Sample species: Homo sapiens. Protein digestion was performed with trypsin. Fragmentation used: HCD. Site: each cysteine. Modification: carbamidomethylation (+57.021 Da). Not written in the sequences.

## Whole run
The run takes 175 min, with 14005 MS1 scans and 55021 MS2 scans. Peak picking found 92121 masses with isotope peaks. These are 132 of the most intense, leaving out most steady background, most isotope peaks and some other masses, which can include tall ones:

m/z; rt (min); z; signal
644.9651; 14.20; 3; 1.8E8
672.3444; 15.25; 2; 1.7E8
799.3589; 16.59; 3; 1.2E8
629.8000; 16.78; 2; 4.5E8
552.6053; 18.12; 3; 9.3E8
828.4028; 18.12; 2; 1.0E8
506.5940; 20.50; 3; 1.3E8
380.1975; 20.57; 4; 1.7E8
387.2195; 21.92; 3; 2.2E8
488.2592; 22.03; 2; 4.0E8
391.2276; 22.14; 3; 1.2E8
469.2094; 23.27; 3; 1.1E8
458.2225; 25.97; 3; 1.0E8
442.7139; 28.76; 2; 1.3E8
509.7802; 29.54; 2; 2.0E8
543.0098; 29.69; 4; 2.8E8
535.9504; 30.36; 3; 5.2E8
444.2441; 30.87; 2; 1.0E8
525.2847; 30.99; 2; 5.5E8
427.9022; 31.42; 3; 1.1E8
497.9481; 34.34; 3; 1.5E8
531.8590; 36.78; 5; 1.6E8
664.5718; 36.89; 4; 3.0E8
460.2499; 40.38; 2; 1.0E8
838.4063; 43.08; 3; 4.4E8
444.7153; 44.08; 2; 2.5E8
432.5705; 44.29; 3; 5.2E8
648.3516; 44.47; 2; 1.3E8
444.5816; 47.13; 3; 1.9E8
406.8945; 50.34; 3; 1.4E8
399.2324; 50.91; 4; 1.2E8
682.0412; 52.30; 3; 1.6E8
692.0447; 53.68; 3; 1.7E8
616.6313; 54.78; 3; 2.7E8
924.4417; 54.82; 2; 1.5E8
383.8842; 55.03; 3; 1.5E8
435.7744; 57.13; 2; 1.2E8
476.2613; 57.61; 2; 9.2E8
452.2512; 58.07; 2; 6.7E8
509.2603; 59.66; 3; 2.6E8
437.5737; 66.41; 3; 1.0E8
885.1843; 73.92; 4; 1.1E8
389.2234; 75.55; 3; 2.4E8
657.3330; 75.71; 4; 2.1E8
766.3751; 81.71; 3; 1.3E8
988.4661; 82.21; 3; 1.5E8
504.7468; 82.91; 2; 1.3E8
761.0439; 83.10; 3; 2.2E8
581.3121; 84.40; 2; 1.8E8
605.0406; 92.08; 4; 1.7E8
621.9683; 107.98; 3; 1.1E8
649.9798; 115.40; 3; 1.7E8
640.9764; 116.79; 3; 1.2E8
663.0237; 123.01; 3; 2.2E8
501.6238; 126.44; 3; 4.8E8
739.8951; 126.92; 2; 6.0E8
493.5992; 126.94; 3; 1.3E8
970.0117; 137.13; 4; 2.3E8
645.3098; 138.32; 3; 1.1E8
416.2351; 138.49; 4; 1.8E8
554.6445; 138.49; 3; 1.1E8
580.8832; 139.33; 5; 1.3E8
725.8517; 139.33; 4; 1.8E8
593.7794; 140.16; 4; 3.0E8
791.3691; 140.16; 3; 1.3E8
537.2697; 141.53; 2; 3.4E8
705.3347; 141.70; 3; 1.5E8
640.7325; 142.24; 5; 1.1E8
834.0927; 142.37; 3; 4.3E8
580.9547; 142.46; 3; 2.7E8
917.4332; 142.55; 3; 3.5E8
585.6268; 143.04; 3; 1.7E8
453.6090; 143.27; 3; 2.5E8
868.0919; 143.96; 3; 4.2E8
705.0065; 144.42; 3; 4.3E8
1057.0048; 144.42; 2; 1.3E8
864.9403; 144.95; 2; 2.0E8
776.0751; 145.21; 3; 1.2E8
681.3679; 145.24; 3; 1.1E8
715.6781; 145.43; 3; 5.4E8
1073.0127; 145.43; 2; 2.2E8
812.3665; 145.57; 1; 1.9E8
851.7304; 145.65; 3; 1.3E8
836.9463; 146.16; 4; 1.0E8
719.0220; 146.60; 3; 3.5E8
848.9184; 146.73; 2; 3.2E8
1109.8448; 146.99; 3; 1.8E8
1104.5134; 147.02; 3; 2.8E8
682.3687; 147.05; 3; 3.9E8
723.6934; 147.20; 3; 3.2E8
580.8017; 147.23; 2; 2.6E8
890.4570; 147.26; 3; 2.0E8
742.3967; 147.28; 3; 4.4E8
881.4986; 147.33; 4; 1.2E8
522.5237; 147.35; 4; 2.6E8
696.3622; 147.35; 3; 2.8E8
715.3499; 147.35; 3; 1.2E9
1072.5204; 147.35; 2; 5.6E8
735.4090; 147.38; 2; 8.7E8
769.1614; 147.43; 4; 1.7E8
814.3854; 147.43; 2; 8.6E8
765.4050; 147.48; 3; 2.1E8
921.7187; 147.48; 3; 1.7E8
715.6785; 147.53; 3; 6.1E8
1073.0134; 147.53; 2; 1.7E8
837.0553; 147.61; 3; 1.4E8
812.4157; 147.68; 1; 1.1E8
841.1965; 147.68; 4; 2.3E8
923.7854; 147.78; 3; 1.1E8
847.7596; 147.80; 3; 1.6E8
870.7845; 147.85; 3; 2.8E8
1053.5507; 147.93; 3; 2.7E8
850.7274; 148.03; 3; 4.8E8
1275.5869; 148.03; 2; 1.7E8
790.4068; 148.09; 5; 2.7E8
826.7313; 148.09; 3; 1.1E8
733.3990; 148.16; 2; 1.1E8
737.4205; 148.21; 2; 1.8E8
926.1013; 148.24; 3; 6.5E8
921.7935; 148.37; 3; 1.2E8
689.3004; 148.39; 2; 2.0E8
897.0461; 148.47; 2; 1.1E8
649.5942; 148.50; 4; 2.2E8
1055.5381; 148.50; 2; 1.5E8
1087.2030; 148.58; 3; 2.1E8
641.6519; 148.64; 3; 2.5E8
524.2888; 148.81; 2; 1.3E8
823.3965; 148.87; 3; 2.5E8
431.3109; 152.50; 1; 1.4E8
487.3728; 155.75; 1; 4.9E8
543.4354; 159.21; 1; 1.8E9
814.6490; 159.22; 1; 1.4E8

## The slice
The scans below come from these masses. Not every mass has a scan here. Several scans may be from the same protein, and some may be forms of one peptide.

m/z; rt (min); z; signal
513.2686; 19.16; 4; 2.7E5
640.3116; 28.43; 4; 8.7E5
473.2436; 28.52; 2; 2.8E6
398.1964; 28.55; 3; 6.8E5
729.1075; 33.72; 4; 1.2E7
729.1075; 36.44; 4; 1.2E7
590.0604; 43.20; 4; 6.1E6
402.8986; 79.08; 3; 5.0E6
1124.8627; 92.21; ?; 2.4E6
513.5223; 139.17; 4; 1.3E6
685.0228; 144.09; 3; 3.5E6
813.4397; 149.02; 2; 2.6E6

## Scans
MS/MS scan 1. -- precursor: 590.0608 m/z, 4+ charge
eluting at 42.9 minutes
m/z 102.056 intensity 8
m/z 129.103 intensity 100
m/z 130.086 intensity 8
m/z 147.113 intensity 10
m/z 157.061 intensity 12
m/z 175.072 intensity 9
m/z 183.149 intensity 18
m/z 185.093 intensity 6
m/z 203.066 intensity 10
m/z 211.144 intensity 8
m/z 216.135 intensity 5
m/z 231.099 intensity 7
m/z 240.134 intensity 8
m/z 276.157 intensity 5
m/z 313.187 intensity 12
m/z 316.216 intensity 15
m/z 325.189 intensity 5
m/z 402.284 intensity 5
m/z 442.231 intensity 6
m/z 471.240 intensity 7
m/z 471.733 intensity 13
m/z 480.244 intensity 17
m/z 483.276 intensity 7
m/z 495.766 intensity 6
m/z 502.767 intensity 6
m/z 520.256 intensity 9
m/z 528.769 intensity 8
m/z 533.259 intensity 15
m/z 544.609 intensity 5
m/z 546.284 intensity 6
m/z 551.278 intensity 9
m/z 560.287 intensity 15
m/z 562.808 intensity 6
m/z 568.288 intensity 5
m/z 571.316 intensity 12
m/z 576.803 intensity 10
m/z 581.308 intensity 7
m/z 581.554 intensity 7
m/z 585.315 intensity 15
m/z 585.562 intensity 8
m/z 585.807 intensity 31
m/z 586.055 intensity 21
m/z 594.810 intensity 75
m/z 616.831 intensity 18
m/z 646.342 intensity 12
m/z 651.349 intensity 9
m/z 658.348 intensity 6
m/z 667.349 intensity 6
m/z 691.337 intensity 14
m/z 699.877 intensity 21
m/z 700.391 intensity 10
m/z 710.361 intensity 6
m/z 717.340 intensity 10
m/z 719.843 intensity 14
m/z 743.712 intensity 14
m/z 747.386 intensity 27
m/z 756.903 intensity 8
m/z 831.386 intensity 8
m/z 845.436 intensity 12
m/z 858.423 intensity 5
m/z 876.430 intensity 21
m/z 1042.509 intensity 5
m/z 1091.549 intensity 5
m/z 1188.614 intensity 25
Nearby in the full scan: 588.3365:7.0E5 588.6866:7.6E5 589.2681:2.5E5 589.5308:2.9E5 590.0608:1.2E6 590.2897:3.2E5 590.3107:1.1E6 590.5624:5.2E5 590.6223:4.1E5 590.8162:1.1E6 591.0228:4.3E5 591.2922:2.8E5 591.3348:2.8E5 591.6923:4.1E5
Fragment ions: nothing assigned
Leading candidate: unassigned

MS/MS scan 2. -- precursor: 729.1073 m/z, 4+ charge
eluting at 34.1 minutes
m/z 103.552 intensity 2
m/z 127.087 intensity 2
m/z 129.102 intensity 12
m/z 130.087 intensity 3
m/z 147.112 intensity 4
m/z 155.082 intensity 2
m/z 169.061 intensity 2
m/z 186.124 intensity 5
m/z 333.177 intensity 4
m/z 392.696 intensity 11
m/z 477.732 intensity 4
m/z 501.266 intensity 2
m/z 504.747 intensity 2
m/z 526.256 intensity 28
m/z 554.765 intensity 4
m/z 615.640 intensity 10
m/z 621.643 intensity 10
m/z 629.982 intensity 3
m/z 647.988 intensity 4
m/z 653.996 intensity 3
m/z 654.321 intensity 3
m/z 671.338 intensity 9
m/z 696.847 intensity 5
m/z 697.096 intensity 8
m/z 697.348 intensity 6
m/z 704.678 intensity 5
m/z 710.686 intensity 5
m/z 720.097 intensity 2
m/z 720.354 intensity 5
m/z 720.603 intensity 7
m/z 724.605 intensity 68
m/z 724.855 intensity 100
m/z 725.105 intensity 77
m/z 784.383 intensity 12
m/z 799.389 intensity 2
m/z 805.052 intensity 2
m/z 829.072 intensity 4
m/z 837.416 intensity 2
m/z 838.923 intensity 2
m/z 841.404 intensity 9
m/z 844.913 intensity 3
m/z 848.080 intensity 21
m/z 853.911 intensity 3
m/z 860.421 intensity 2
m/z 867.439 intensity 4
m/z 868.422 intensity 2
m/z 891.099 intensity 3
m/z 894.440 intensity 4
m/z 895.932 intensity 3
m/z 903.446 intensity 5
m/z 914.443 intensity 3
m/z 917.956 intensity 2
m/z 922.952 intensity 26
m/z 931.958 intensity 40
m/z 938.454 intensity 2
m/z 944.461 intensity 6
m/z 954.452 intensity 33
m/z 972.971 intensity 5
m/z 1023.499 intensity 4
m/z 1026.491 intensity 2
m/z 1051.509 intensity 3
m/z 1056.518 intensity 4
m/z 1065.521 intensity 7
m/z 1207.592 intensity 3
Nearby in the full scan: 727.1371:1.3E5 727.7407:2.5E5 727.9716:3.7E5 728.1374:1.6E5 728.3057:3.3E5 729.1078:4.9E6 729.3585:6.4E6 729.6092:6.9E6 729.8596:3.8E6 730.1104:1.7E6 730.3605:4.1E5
Fragment ions: int GP-28 127.087, y(1)-18 129.102, y(1)-17 130.087, y(1) 147.112, int GP 155.082, b(2)-18 169.061, int GK 186.124, y(3) 333.177, y(8)^2 392.696, y(10)^2 477.732, y(5) 501.266, b(11)-18^2 504.747, b(6) 526.256, y(12)^2 554.765, b(20)^3 621.643, y(20)^3 629.982, b(21)^3 653.996, y(7) 671.338, y(30)^4 696.847, y(30)^4 M+1 697.096, y(30)^4 M+2 697.348, b(23)^3 710.686, parent-18^4 724.605, parent-17^4 724.855, parent-17^4 M+1 725.105, y(8) 784.383, b(26)^3 805.052, y(26)^3 829.072, b(27)^3 837.416, y(9) 841.404, b(18)-18^2 844.913, y(27)^3 848.080, b(18)^2 853.911, y(18)^2 860.421, b(9) 868.422, b(19)-18^2 894.440, y(19)^2 895.932, b(19)^2 903.446, b(20)-18^2 922.952, b(20)^2 931.958, y(20)^2 944.461, y(10) 954.452, y(21)^2 972.971, y(22)^2 1023.499, b(11) 1026.491, y(11) 1051.509, b(23)-18^2 1056.518, b(23)^2 1065.521, y(13) 1207.592
Leading candidate: EGGKGPRGETGPAGRP(+15.99)GEVGPP(+15.99)GP(+15.99)P(+15.99)GPAGEK (0.70)

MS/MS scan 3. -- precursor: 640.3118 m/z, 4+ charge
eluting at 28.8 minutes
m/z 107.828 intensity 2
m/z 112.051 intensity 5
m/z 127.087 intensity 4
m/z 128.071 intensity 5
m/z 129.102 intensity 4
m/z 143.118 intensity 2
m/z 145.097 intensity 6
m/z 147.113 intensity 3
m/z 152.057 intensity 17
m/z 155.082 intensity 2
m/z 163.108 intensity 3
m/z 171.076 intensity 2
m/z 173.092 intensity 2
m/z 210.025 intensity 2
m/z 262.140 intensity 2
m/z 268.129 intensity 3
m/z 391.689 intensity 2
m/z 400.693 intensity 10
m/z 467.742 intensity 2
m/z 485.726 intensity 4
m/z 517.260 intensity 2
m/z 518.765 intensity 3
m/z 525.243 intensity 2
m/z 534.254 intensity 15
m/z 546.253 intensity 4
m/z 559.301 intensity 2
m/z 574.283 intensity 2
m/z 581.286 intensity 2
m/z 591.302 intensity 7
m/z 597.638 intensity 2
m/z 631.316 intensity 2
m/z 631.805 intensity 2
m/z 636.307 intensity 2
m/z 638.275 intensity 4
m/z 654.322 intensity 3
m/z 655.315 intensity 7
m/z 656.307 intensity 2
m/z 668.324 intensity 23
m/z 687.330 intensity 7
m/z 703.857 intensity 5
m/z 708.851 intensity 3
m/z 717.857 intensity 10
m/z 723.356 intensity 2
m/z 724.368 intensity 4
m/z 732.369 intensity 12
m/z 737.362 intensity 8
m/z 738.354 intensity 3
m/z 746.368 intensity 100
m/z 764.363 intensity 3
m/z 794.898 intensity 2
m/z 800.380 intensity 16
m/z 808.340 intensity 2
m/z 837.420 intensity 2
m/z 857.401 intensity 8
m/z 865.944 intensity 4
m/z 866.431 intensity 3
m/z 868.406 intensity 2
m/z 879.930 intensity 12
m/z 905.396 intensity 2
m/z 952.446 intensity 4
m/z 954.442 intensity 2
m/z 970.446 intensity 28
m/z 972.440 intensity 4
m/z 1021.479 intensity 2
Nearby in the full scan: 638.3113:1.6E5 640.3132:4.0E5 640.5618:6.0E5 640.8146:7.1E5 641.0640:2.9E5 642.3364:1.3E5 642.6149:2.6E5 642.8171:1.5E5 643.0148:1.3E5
Fragment ions: a(2) 127.087, y(1)-18 129.102, y(1) 147.113, b(2) 155.082, int P(+15.99)G 171.076, int GPP(+15.99) 268.129, y(8)-18^2 391.689, y(8)^2 400.693, y(10)^2 485.726, y(5) 517.260, b(11)^2 518.765, y(11)-18^2 525.243, y(11)^2 534.254, y(6) 574.283, y(21)^3 654.322, b(7) 655.315, b(14)^2 668.324, y(7) 687.330, b(15)-18^2 708.851, b(15)^2 717.857, b(16)-18^2 737.362, b(16)^2 746.368, b(17)^2 794.898, y(8) 800.380, y(9) 857.401, y(18)^2 868.406, b(19)^2 879.930, y(10) 970.446, b(22)^2 1021.479
Leading candidate: GPRGETGPAGRP(+15.99)GEVGPP(+15.99)GP(+15.99)P(+15.99)GP(+15.99)AGEK (0.70)

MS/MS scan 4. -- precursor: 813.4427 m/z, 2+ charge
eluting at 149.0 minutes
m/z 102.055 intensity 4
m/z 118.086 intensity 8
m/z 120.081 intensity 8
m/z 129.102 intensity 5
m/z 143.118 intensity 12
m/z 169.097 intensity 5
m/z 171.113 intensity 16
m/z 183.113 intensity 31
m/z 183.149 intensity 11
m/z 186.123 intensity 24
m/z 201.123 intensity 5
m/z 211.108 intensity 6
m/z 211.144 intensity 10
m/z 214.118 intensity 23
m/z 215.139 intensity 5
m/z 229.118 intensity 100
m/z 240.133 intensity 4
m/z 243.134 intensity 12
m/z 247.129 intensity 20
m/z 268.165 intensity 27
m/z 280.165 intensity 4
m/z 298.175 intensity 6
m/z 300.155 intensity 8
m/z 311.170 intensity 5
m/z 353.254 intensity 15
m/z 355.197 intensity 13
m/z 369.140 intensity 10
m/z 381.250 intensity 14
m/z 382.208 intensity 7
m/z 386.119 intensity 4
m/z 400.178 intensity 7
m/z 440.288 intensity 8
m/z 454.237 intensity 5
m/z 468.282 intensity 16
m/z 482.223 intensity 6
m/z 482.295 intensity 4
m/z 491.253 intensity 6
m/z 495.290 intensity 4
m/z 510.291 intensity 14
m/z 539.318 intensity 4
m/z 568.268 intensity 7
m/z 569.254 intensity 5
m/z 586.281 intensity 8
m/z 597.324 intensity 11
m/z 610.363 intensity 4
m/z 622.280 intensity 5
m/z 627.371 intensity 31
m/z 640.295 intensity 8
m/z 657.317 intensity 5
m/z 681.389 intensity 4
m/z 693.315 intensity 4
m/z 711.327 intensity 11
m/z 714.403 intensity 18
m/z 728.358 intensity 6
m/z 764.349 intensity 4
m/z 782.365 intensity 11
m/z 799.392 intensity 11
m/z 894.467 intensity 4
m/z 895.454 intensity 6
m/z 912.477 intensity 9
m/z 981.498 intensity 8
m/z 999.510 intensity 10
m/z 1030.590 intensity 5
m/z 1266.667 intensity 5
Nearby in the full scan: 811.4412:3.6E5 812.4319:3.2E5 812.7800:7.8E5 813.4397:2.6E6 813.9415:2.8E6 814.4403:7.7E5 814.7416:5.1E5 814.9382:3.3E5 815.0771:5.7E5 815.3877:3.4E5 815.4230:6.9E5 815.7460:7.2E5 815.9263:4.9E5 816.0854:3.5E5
Fragment ions: imm. E 102.055, y(1) 118.086, int VA-28 143.118, int VA 171.113, int LS-18 183.113, int PL-28 183.149, a(2) 186.123, int LS 201.123, int PL 211.144, b(2) 214.118, int IE-28 215.139, y(2)-18 229.118, int IE 243.134, y(2) 247.129, int PLG 268.165, int LSP-18 280.165, int LSP 298.175, int GIE 300.155, int SPLG 355.197, int PLGI 381.250, b(4) 400.178, int PLGIE 510.291, b(6)-18 568.268, b(6)-17 569.254, b(6) 586.281, y(6) 627.371, b(7)-17 640.295, b(7) 657.317, b(8)-17 711.327, y(7) 714.403, b(8) 728.358, b(9)-17 782.365, b(9) 799.392, b(10)-18 894.467, b(10)-17 895.454, b(10) 912.477, b(11)-18 981.498, b(11) 999.510, b(14) 1266.667
Leading candidate: NVGESVAAALSPLGIEV (0.99)

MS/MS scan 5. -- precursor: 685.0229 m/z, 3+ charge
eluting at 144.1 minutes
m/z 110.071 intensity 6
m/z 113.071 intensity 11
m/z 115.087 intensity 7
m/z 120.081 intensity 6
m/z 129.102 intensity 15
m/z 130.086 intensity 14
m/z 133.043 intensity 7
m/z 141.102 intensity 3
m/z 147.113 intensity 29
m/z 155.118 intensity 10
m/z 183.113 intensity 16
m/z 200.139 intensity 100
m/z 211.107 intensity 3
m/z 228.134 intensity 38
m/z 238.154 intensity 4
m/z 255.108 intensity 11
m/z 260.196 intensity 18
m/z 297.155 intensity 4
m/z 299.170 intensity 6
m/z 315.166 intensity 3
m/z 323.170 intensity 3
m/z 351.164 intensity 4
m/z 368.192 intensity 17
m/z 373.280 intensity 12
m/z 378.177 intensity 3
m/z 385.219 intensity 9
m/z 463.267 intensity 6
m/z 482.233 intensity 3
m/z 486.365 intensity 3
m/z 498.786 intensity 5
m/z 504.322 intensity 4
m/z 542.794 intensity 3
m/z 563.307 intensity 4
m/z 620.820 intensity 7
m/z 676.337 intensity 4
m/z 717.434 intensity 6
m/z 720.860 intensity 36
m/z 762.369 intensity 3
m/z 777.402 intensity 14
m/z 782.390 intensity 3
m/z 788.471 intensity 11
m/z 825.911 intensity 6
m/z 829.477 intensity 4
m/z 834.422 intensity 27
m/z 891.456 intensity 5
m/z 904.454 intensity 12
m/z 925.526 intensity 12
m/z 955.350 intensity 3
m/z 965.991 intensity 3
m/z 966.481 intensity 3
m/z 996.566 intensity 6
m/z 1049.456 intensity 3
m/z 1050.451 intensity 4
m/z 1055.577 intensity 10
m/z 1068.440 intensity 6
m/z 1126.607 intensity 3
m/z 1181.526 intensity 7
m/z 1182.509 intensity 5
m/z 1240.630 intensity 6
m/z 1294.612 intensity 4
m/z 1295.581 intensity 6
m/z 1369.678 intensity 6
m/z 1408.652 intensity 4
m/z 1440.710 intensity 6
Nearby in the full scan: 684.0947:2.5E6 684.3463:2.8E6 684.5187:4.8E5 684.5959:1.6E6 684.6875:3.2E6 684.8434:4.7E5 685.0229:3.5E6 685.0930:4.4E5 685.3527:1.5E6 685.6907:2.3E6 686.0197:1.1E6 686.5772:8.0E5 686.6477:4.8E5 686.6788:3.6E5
Fragment ions: imm. H 110.071, y(1)-18 129.102, y(1)-17 130.086, imm. C(cam) 133.043, y(1) 147.113, int NL-28 200.139, b(2)-18 211.107, int NL 228.134, y(2) 260.196, int NLA 299.170, b(3)-17 368.192, y(3) 373.280, b(3) 385.219, y(8)^2 463.267, b(4)-17 482.233, y(4) 486.365, y(9)^2 498.786, y(10)^2 563.307, y(11)^2 620.820, y(12)-18^2 676.337, y(6) 717.434, y(13)^2 720.860, y(14)^2 777.402, y(7) 788.471, y(15)-17^2 825.911, y(15)^2 834.422, y(8) 925.526, y(9) 996.566, y(11) 1240.630, y(12) 1369.678, y(13) 1440.710
Leading candidate: N(+0.98)LRNLAEDEAHACAILIK as its M+1 isotope (0.80) or NLRN(+0.98)LAEDEAHACAILIK as its M+1 isotope (0.05)

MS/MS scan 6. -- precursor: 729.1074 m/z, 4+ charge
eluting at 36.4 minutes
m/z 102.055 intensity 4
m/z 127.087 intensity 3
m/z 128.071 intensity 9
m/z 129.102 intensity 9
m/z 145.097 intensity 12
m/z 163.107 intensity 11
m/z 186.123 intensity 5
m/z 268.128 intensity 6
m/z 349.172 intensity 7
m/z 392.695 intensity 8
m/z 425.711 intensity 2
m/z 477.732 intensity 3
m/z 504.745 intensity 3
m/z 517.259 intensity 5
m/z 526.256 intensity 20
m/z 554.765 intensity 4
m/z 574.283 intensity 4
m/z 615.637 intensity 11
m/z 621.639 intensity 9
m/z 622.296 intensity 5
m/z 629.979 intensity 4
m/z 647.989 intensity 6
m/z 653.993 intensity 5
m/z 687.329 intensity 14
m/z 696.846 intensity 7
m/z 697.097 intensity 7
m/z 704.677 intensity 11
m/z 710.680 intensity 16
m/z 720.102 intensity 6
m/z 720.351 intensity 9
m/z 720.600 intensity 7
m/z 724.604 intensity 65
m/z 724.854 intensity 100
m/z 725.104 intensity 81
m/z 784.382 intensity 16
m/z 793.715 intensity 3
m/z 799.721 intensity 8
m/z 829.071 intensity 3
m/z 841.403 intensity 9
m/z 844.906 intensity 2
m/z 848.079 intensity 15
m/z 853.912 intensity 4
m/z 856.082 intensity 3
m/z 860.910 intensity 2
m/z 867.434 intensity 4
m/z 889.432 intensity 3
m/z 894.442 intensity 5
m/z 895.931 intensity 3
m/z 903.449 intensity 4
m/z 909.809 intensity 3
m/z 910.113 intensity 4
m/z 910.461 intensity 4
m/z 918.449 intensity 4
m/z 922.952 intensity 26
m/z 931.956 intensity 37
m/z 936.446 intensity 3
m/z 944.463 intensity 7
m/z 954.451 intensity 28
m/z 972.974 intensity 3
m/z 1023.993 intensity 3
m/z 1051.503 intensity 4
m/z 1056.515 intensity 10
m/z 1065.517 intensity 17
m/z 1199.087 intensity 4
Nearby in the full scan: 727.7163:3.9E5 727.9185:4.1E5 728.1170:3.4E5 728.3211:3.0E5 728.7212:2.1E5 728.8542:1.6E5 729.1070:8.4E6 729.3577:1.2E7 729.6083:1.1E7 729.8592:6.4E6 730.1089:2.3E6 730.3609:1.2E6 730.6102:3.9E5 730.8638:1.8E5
Fragment ions: nothing assigned
Leading candidate: no reliable match

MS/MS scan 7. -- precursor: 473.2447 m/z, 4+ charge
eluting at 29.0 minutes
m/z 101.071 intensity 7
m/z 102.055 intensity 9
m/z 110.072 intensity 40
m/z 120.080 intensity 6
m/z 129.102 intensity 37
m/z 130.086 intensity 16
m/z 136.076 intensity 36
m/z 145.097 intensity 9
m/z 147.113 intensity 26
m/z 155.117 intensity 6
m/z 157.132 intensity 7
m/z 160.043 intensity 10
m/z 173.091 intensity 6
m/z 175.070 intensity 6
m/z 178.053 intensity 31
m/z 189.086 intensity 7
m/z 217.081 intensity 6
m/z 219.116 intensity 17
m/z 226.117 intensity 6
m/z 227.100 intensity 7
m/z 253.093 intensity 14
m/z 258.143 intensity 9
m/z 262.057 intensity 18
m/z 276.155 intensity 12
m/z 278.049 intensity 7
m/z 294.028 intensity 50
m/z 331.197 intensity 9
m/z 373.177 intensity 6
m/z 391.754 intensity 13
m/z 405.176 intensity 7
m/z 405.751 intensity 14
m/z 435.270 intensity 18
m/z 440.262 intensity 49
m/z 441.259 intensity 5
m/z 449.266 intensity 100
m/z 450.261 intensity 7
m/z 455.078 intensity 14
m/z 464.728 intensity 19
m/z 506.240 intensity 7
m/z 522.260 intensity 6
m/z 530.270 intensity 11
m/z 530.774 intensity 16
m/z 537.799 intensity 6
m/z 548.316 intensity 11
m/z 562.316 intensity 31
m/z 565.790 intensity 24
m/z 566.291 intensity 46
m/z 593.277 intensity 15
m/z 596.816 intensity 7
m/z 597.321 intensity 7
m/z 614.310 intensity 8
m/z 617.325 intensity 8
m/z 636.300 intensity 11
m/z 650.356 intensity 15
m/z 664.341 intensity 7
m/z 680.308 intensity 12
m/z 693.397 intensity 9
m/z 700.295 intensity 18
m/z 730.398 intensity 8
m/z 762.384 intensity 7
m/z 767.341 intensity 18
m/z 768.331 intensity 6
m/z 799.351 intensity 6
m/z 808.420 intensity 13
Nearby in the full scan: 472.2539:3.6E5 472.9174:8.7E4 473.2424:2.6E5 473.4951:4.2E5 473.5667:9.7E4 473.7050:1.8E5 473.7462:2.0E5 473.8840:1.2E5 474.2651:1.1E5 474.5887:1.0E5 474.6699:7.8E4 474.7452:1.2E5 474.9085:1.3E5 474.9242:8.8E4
Fragment ions: imm. E 102.055, y(1)-18 129.102, y(1)-17 130.086, y(1) 147.113, y(2)-18 258.143, y(2) 276.155, b(7)^2 405.751, b(8)-18^2 440.262, b(8)^2 449.266, b(10)^2 562.316, y(5) 593.277, b(11)-17^2 597.321, y(6) 680.308, y(7) 767.341
Leading candidate: RSRLTPVSPESSSTEEK (0.99)

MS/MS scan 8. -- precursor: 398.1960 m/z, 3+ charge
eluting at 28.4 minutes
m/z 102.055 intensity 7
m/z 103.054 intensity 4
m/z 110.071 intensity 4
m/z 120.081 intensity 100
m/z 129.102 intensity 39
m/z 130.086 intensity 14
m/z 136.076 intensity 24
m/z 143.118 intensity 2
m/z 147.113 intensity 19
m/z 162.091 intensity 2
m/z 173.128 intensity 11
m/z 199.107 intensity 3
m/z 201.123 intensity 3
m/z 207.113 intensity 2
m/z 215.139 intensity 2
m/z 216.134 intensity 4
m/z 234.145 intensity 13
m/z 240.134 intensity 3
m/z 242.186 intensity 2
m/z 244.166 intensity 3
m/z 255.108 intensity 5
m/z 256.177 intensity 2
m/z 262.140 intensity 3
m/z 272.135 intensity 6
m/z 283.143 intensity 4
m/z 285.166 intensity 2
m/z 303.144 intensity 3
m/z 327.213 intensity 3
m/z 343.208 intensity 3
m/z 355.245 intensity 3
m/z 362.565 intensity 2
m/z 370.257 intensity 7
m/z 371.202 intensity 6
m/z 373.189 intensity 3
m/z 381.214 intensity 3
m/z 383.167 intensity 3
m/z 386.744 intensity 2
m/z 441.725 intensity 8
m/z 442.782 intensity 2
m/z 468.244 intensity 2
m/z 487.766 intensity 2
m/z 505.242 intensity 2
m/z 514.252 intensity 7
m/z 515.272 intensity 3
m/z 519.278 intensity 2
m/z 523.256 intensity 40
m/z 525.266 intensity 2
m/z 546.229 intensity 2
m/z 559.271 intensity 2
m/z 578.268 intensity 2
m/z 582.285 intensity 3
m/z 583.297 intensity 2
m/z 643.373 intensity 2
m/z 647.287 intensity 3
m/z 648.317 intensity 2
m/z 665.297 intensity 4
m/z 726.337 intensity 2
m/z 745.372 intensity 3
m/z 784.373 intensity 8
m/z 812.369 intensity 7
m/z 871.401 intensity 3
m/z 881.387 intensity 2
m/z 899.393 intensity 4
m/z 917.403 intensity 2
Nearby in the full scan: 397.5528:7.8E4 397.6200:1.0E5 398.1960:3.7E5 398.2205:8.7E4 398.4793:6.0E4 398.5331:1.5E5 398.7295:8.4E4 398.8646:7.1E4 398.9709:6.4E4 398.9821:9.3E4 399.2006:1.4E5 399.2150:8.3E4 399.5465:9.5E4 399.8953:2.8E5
Fragment ions: imm. F 120.081, y(1)-18 129.102, y(1)-17 130.086, imm. Y 136.076, y(1) 147.113, y(2)-18 216.134, y(2) 234.145, a(2) 283.143, y(3) 381.214, y(9)^2 441.725, y(4) 468.244, y(10)-18^2 514.252, y(10)^2 523.256, y(5) 525.266, y(6) 582.285, y(8) 726.337, a(8) 784.373, b(8) 812.369
Leading candidate: FYRGSGGSFSK (0.99)

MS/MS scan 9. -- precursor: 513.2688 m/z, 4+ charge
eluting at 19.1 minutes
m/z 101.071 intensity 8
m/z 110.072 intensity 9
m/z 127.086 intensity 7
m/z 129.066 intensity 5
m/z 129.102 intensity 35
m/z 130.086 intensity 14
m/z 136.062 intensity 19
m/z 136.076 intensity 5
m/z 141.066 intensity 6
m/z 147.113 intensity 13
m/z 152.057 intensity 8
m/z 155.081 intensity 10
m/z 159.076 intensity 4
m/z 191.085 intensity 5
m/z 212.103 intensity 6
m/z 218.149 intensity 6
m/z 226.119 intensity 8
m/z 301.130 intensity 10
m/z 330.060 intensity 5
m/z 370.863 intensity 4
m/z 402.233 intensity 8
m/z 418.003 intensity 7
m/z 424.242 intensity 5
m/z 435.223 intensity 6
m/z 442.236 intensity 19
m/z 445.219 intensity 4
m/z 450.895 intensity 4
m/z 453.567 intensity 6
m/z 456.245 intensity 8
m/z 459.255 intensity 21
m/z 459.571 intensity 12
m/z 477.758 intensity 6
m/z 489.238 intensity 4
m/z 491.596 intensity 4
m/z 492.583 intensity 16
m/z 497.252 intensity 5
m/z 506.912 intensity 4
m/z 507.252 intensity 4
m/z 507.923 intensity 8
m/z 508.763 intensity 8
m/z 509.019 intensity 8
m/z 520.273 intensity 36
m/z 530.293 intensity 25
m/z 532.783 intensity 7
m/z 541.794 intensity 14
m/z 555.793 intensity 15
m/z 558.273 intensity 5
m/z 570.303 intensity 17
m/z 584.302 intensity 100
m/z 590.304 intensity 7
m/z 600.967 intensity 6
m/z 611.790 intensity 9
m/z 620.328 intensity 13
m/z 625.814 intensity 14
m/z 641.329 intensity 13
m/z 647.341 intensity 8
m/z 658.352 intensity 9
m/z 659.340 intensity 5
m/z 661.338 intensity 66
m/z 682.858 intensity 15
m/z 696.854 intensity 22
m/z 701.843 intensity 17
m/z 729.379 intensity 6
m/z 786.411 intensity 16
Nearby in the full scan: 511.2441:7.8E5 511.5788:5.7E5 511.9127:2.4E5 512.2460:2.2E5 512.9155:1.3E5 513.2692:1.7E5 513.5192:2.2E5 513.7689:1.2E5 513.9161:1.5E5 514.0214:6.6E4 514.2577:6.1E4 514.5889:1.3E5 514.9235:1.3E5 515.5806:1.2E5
Fragment ions: imm. Q 101.071, int GP-28 127.086, int GA 129.066, y(1)-18 129.102, y(1)-17 130.086, int SA-18 141.066, y(1) 147.113, int GP 155.081, int SA 159.076, int GPG 212.103, y(2) 218.149, int AGP 226.119, b(12)^3 370.863, y(4) 402.233, y(10)^2 442.236, b(9)^2 456.245, y(5) 459.255, parent-18^4 508.763, parent-18^4 M+1 509.019, b(11)^2 520.273, y(6) 530.293, b(12)^2 555.793, b(13)^2 584.302, y(7)-17 641.329, y(7) 658.352, b(15)^2 661.338, b(16)^2 696.854, y(9) 786.411
Leading candidate: RAQGRGEVGAGAGPGAQAGPSAK (0.99)

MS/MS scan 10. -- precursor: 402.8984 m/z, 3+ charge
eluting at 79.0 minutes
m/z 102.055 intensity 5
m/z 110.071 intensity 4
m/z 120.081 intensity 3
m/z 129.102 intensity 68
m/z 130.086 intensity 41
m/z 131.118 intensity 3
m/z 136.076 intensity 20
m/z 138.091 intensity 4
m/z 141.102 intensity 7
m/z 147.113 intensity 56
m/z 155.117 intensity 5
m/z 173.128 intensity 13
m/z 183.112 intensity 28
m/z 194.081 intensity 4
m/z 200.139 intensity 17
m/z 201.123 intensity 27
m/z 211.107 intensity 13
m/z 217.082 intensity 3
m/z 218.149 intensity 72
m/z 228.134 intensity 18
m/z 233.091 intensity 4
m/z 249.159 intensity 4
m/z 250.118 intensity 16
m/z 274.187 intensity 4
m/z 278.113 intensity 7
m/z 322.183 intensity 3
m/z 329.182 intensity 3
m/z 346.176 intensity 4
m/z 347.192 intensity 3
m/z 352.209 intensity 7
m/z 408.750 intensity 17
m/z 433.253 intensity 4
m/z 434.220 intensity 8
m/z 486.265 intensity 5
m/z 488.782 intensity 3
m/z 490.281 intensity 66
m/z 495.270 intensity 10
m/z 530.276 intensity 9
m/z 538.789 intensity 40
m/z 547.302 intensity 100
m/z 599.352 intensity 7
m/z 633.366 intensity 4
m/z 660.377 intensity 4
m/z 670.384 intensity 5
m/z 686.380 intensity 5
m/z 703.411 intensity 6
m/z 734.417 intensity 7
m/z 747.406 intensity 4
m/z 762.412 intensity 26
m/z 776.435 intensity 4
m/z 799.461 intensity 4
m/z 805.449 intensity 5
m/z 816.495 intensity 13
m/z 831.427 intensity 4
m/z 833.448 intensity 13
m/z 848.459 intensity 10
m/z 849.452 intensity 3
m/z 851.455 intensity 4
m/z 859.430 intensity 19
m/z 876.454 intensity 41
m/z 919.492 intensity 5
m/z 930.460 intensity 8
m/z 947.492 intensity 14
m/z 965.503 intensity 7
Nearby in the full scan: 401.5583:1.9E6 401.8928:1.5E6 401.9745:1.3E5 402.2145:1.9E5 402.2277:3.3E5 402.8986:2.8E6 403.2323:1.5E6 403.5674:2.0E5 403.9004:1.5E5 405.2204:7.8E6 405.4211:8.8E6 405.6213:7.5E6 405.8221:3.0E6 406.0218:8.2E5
Fragment ions: imm. E 102.055, y(1)-18 129.102, y(1)-17 130.086, imm. Y 136.076, y(1) 147.113, a(2) 200.139, y(2)-17 201.123, b(2)-17 211.107, int SE 217.082, y(2) 218.149, b(2) 228.134, int NY-28 250.118, int NY 278.113, b(5)-17^2 322.183, y(3)-18 329.182, y(3) 347.192, y(6)^2 352.209, y(7)^2 408.750, int YLR 433.253, y(4) 434.220, b(4)-18 486.265, y(8)^2 490.281, b(8)^2 495.270, y(5)-17 530.276, y(9)-17^2 538.789, y(5) 547.302, b(5) 660.377, y(6)-17 686.380, y(6) 703.411, y(7)-17 799.461, y(7) 816.495
Leading candidate: LNYLRISEAK (0.99)

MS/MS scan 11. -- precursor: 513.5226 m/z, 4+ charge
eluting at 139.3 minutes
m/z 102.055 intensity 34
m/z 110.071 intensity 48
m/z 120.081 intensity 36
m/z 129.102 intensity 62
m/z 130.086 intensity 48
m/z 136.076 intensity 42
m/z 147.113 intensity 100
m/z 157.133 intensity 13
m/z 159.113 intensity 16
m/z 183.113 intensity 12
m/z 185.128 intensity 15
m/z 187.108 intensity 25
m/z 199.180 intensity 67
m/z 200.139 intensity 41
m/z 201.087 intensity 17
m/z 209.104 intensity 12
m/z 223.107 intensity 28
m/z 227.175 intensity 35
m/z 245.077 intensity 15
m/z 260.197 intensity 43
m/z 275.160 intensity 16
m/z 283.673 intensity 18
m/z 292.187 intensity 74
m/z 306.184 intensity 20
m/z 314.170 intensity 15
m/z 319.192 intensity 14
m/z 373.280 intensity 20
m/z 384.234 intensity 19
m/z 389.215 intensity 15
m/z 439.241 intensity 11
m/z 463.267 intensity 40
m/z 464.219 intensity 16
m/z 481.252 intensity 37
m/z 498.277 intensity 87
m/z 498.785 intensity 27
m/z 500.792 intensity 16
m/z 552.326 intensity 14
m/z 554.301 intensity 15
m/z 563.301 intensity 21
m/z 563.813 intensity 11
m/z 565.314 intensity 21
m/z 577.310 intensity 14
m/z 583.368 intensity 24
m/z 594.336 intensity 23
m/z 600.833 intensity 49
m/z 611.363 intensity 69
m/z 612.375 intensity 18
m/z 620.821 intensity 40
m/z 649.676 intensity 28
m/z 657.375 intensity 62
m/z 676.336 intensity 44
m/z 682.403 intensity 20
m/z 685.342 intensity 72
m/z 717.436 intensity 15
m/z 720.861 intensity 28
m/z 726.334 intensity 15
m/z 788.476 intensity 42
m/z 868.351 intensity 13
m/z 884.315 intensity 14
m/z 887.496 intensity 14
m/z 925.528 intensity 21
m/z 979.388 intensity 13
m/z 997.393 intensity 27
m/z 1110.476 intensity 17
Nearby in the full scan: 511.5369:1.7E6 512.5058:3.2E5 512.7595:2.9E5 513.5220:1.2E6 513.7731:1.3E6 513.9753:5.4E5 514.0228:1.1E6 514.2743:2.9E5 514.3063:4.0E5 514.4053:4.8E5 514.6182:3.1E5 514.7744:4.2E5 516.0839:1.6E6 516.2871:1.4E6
Fragment ions: imm. E 102.055, imm. H 110.071, y(1)-18 129.102, y(1)-17 130.086, y(1) 147.113, int LA-28 157.133, int LA 185.128, int IL-28 199.180, a(2) 200.139, int AE 201.087, int AH 209.104, int IL 227.175, int ED 245.077, y(2) 260.197, b(5)^2 306.184, int LAE 314.170, y(3) 373.280, b(3) 384.234, y(8)^2 463.267, b(4)-17 481.252, b(4) 498.277, y(9)^2 498.785, y(10)-18^2 554.301, a(5) 583.368, b(5)-17 594.336, b(5) 611.363, y(11)^2 620.821, y(12)-18^2 676.336, b(6) 682.403, y(12)^2 685.342, y(6) 717.436, y(13)^2 720.861, y(7) 788.476, y(8) 925.528
Leading candidate: NLRNLAEDEAHACAILIK (0.99)

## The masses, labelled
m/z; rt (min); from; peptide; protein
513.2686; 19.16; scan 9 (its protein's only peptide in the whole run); RAQGRGEVGAGAGPGAQAGPSAK; USP19 (rests on one peptide)
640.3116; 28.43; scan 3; GPRGETGPAGRP(+15.99)GEVGPP(+15.99)GP(+15.99)P(+15.99)GP(+15.99)AGEK (uncertain); COL1A1, if the peptide is right
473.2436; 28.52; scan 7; RSRLTPVSPESSSTEEK; SQSTM1
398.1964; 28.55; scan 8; FYRGSGGSFSK; SCAMP5
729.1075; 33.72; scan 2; EGGKGPRGETGPAGRP(+15.99)GEVGPP(+15.99)GP(+15.99)P(+15.99)GPAGEK (uncertain); COL1A1, if the peptide is right
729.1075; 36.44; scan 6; no label; -
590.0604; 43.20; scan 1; no label; -
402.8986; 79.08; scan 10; LNYLRISEAK; BGN
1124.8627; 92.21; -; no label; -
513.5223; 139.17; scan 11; NLRNLAEDEAHACAILIK; LLGL1
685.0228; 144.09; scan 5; N(+0.98)LRNLAEDEAHACAILIK as its M+1 isotope (uncertain); LLGL1
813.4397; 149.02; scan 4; NVGESVAAALSPLGIEV; SQSTM1

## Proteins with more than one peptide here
- Scans 4 and 7: 2 peptides of Sequestosome-1 (SQSTM1, Q13501). These scans cover residues 239-255 and 265-281 of its 440 residues.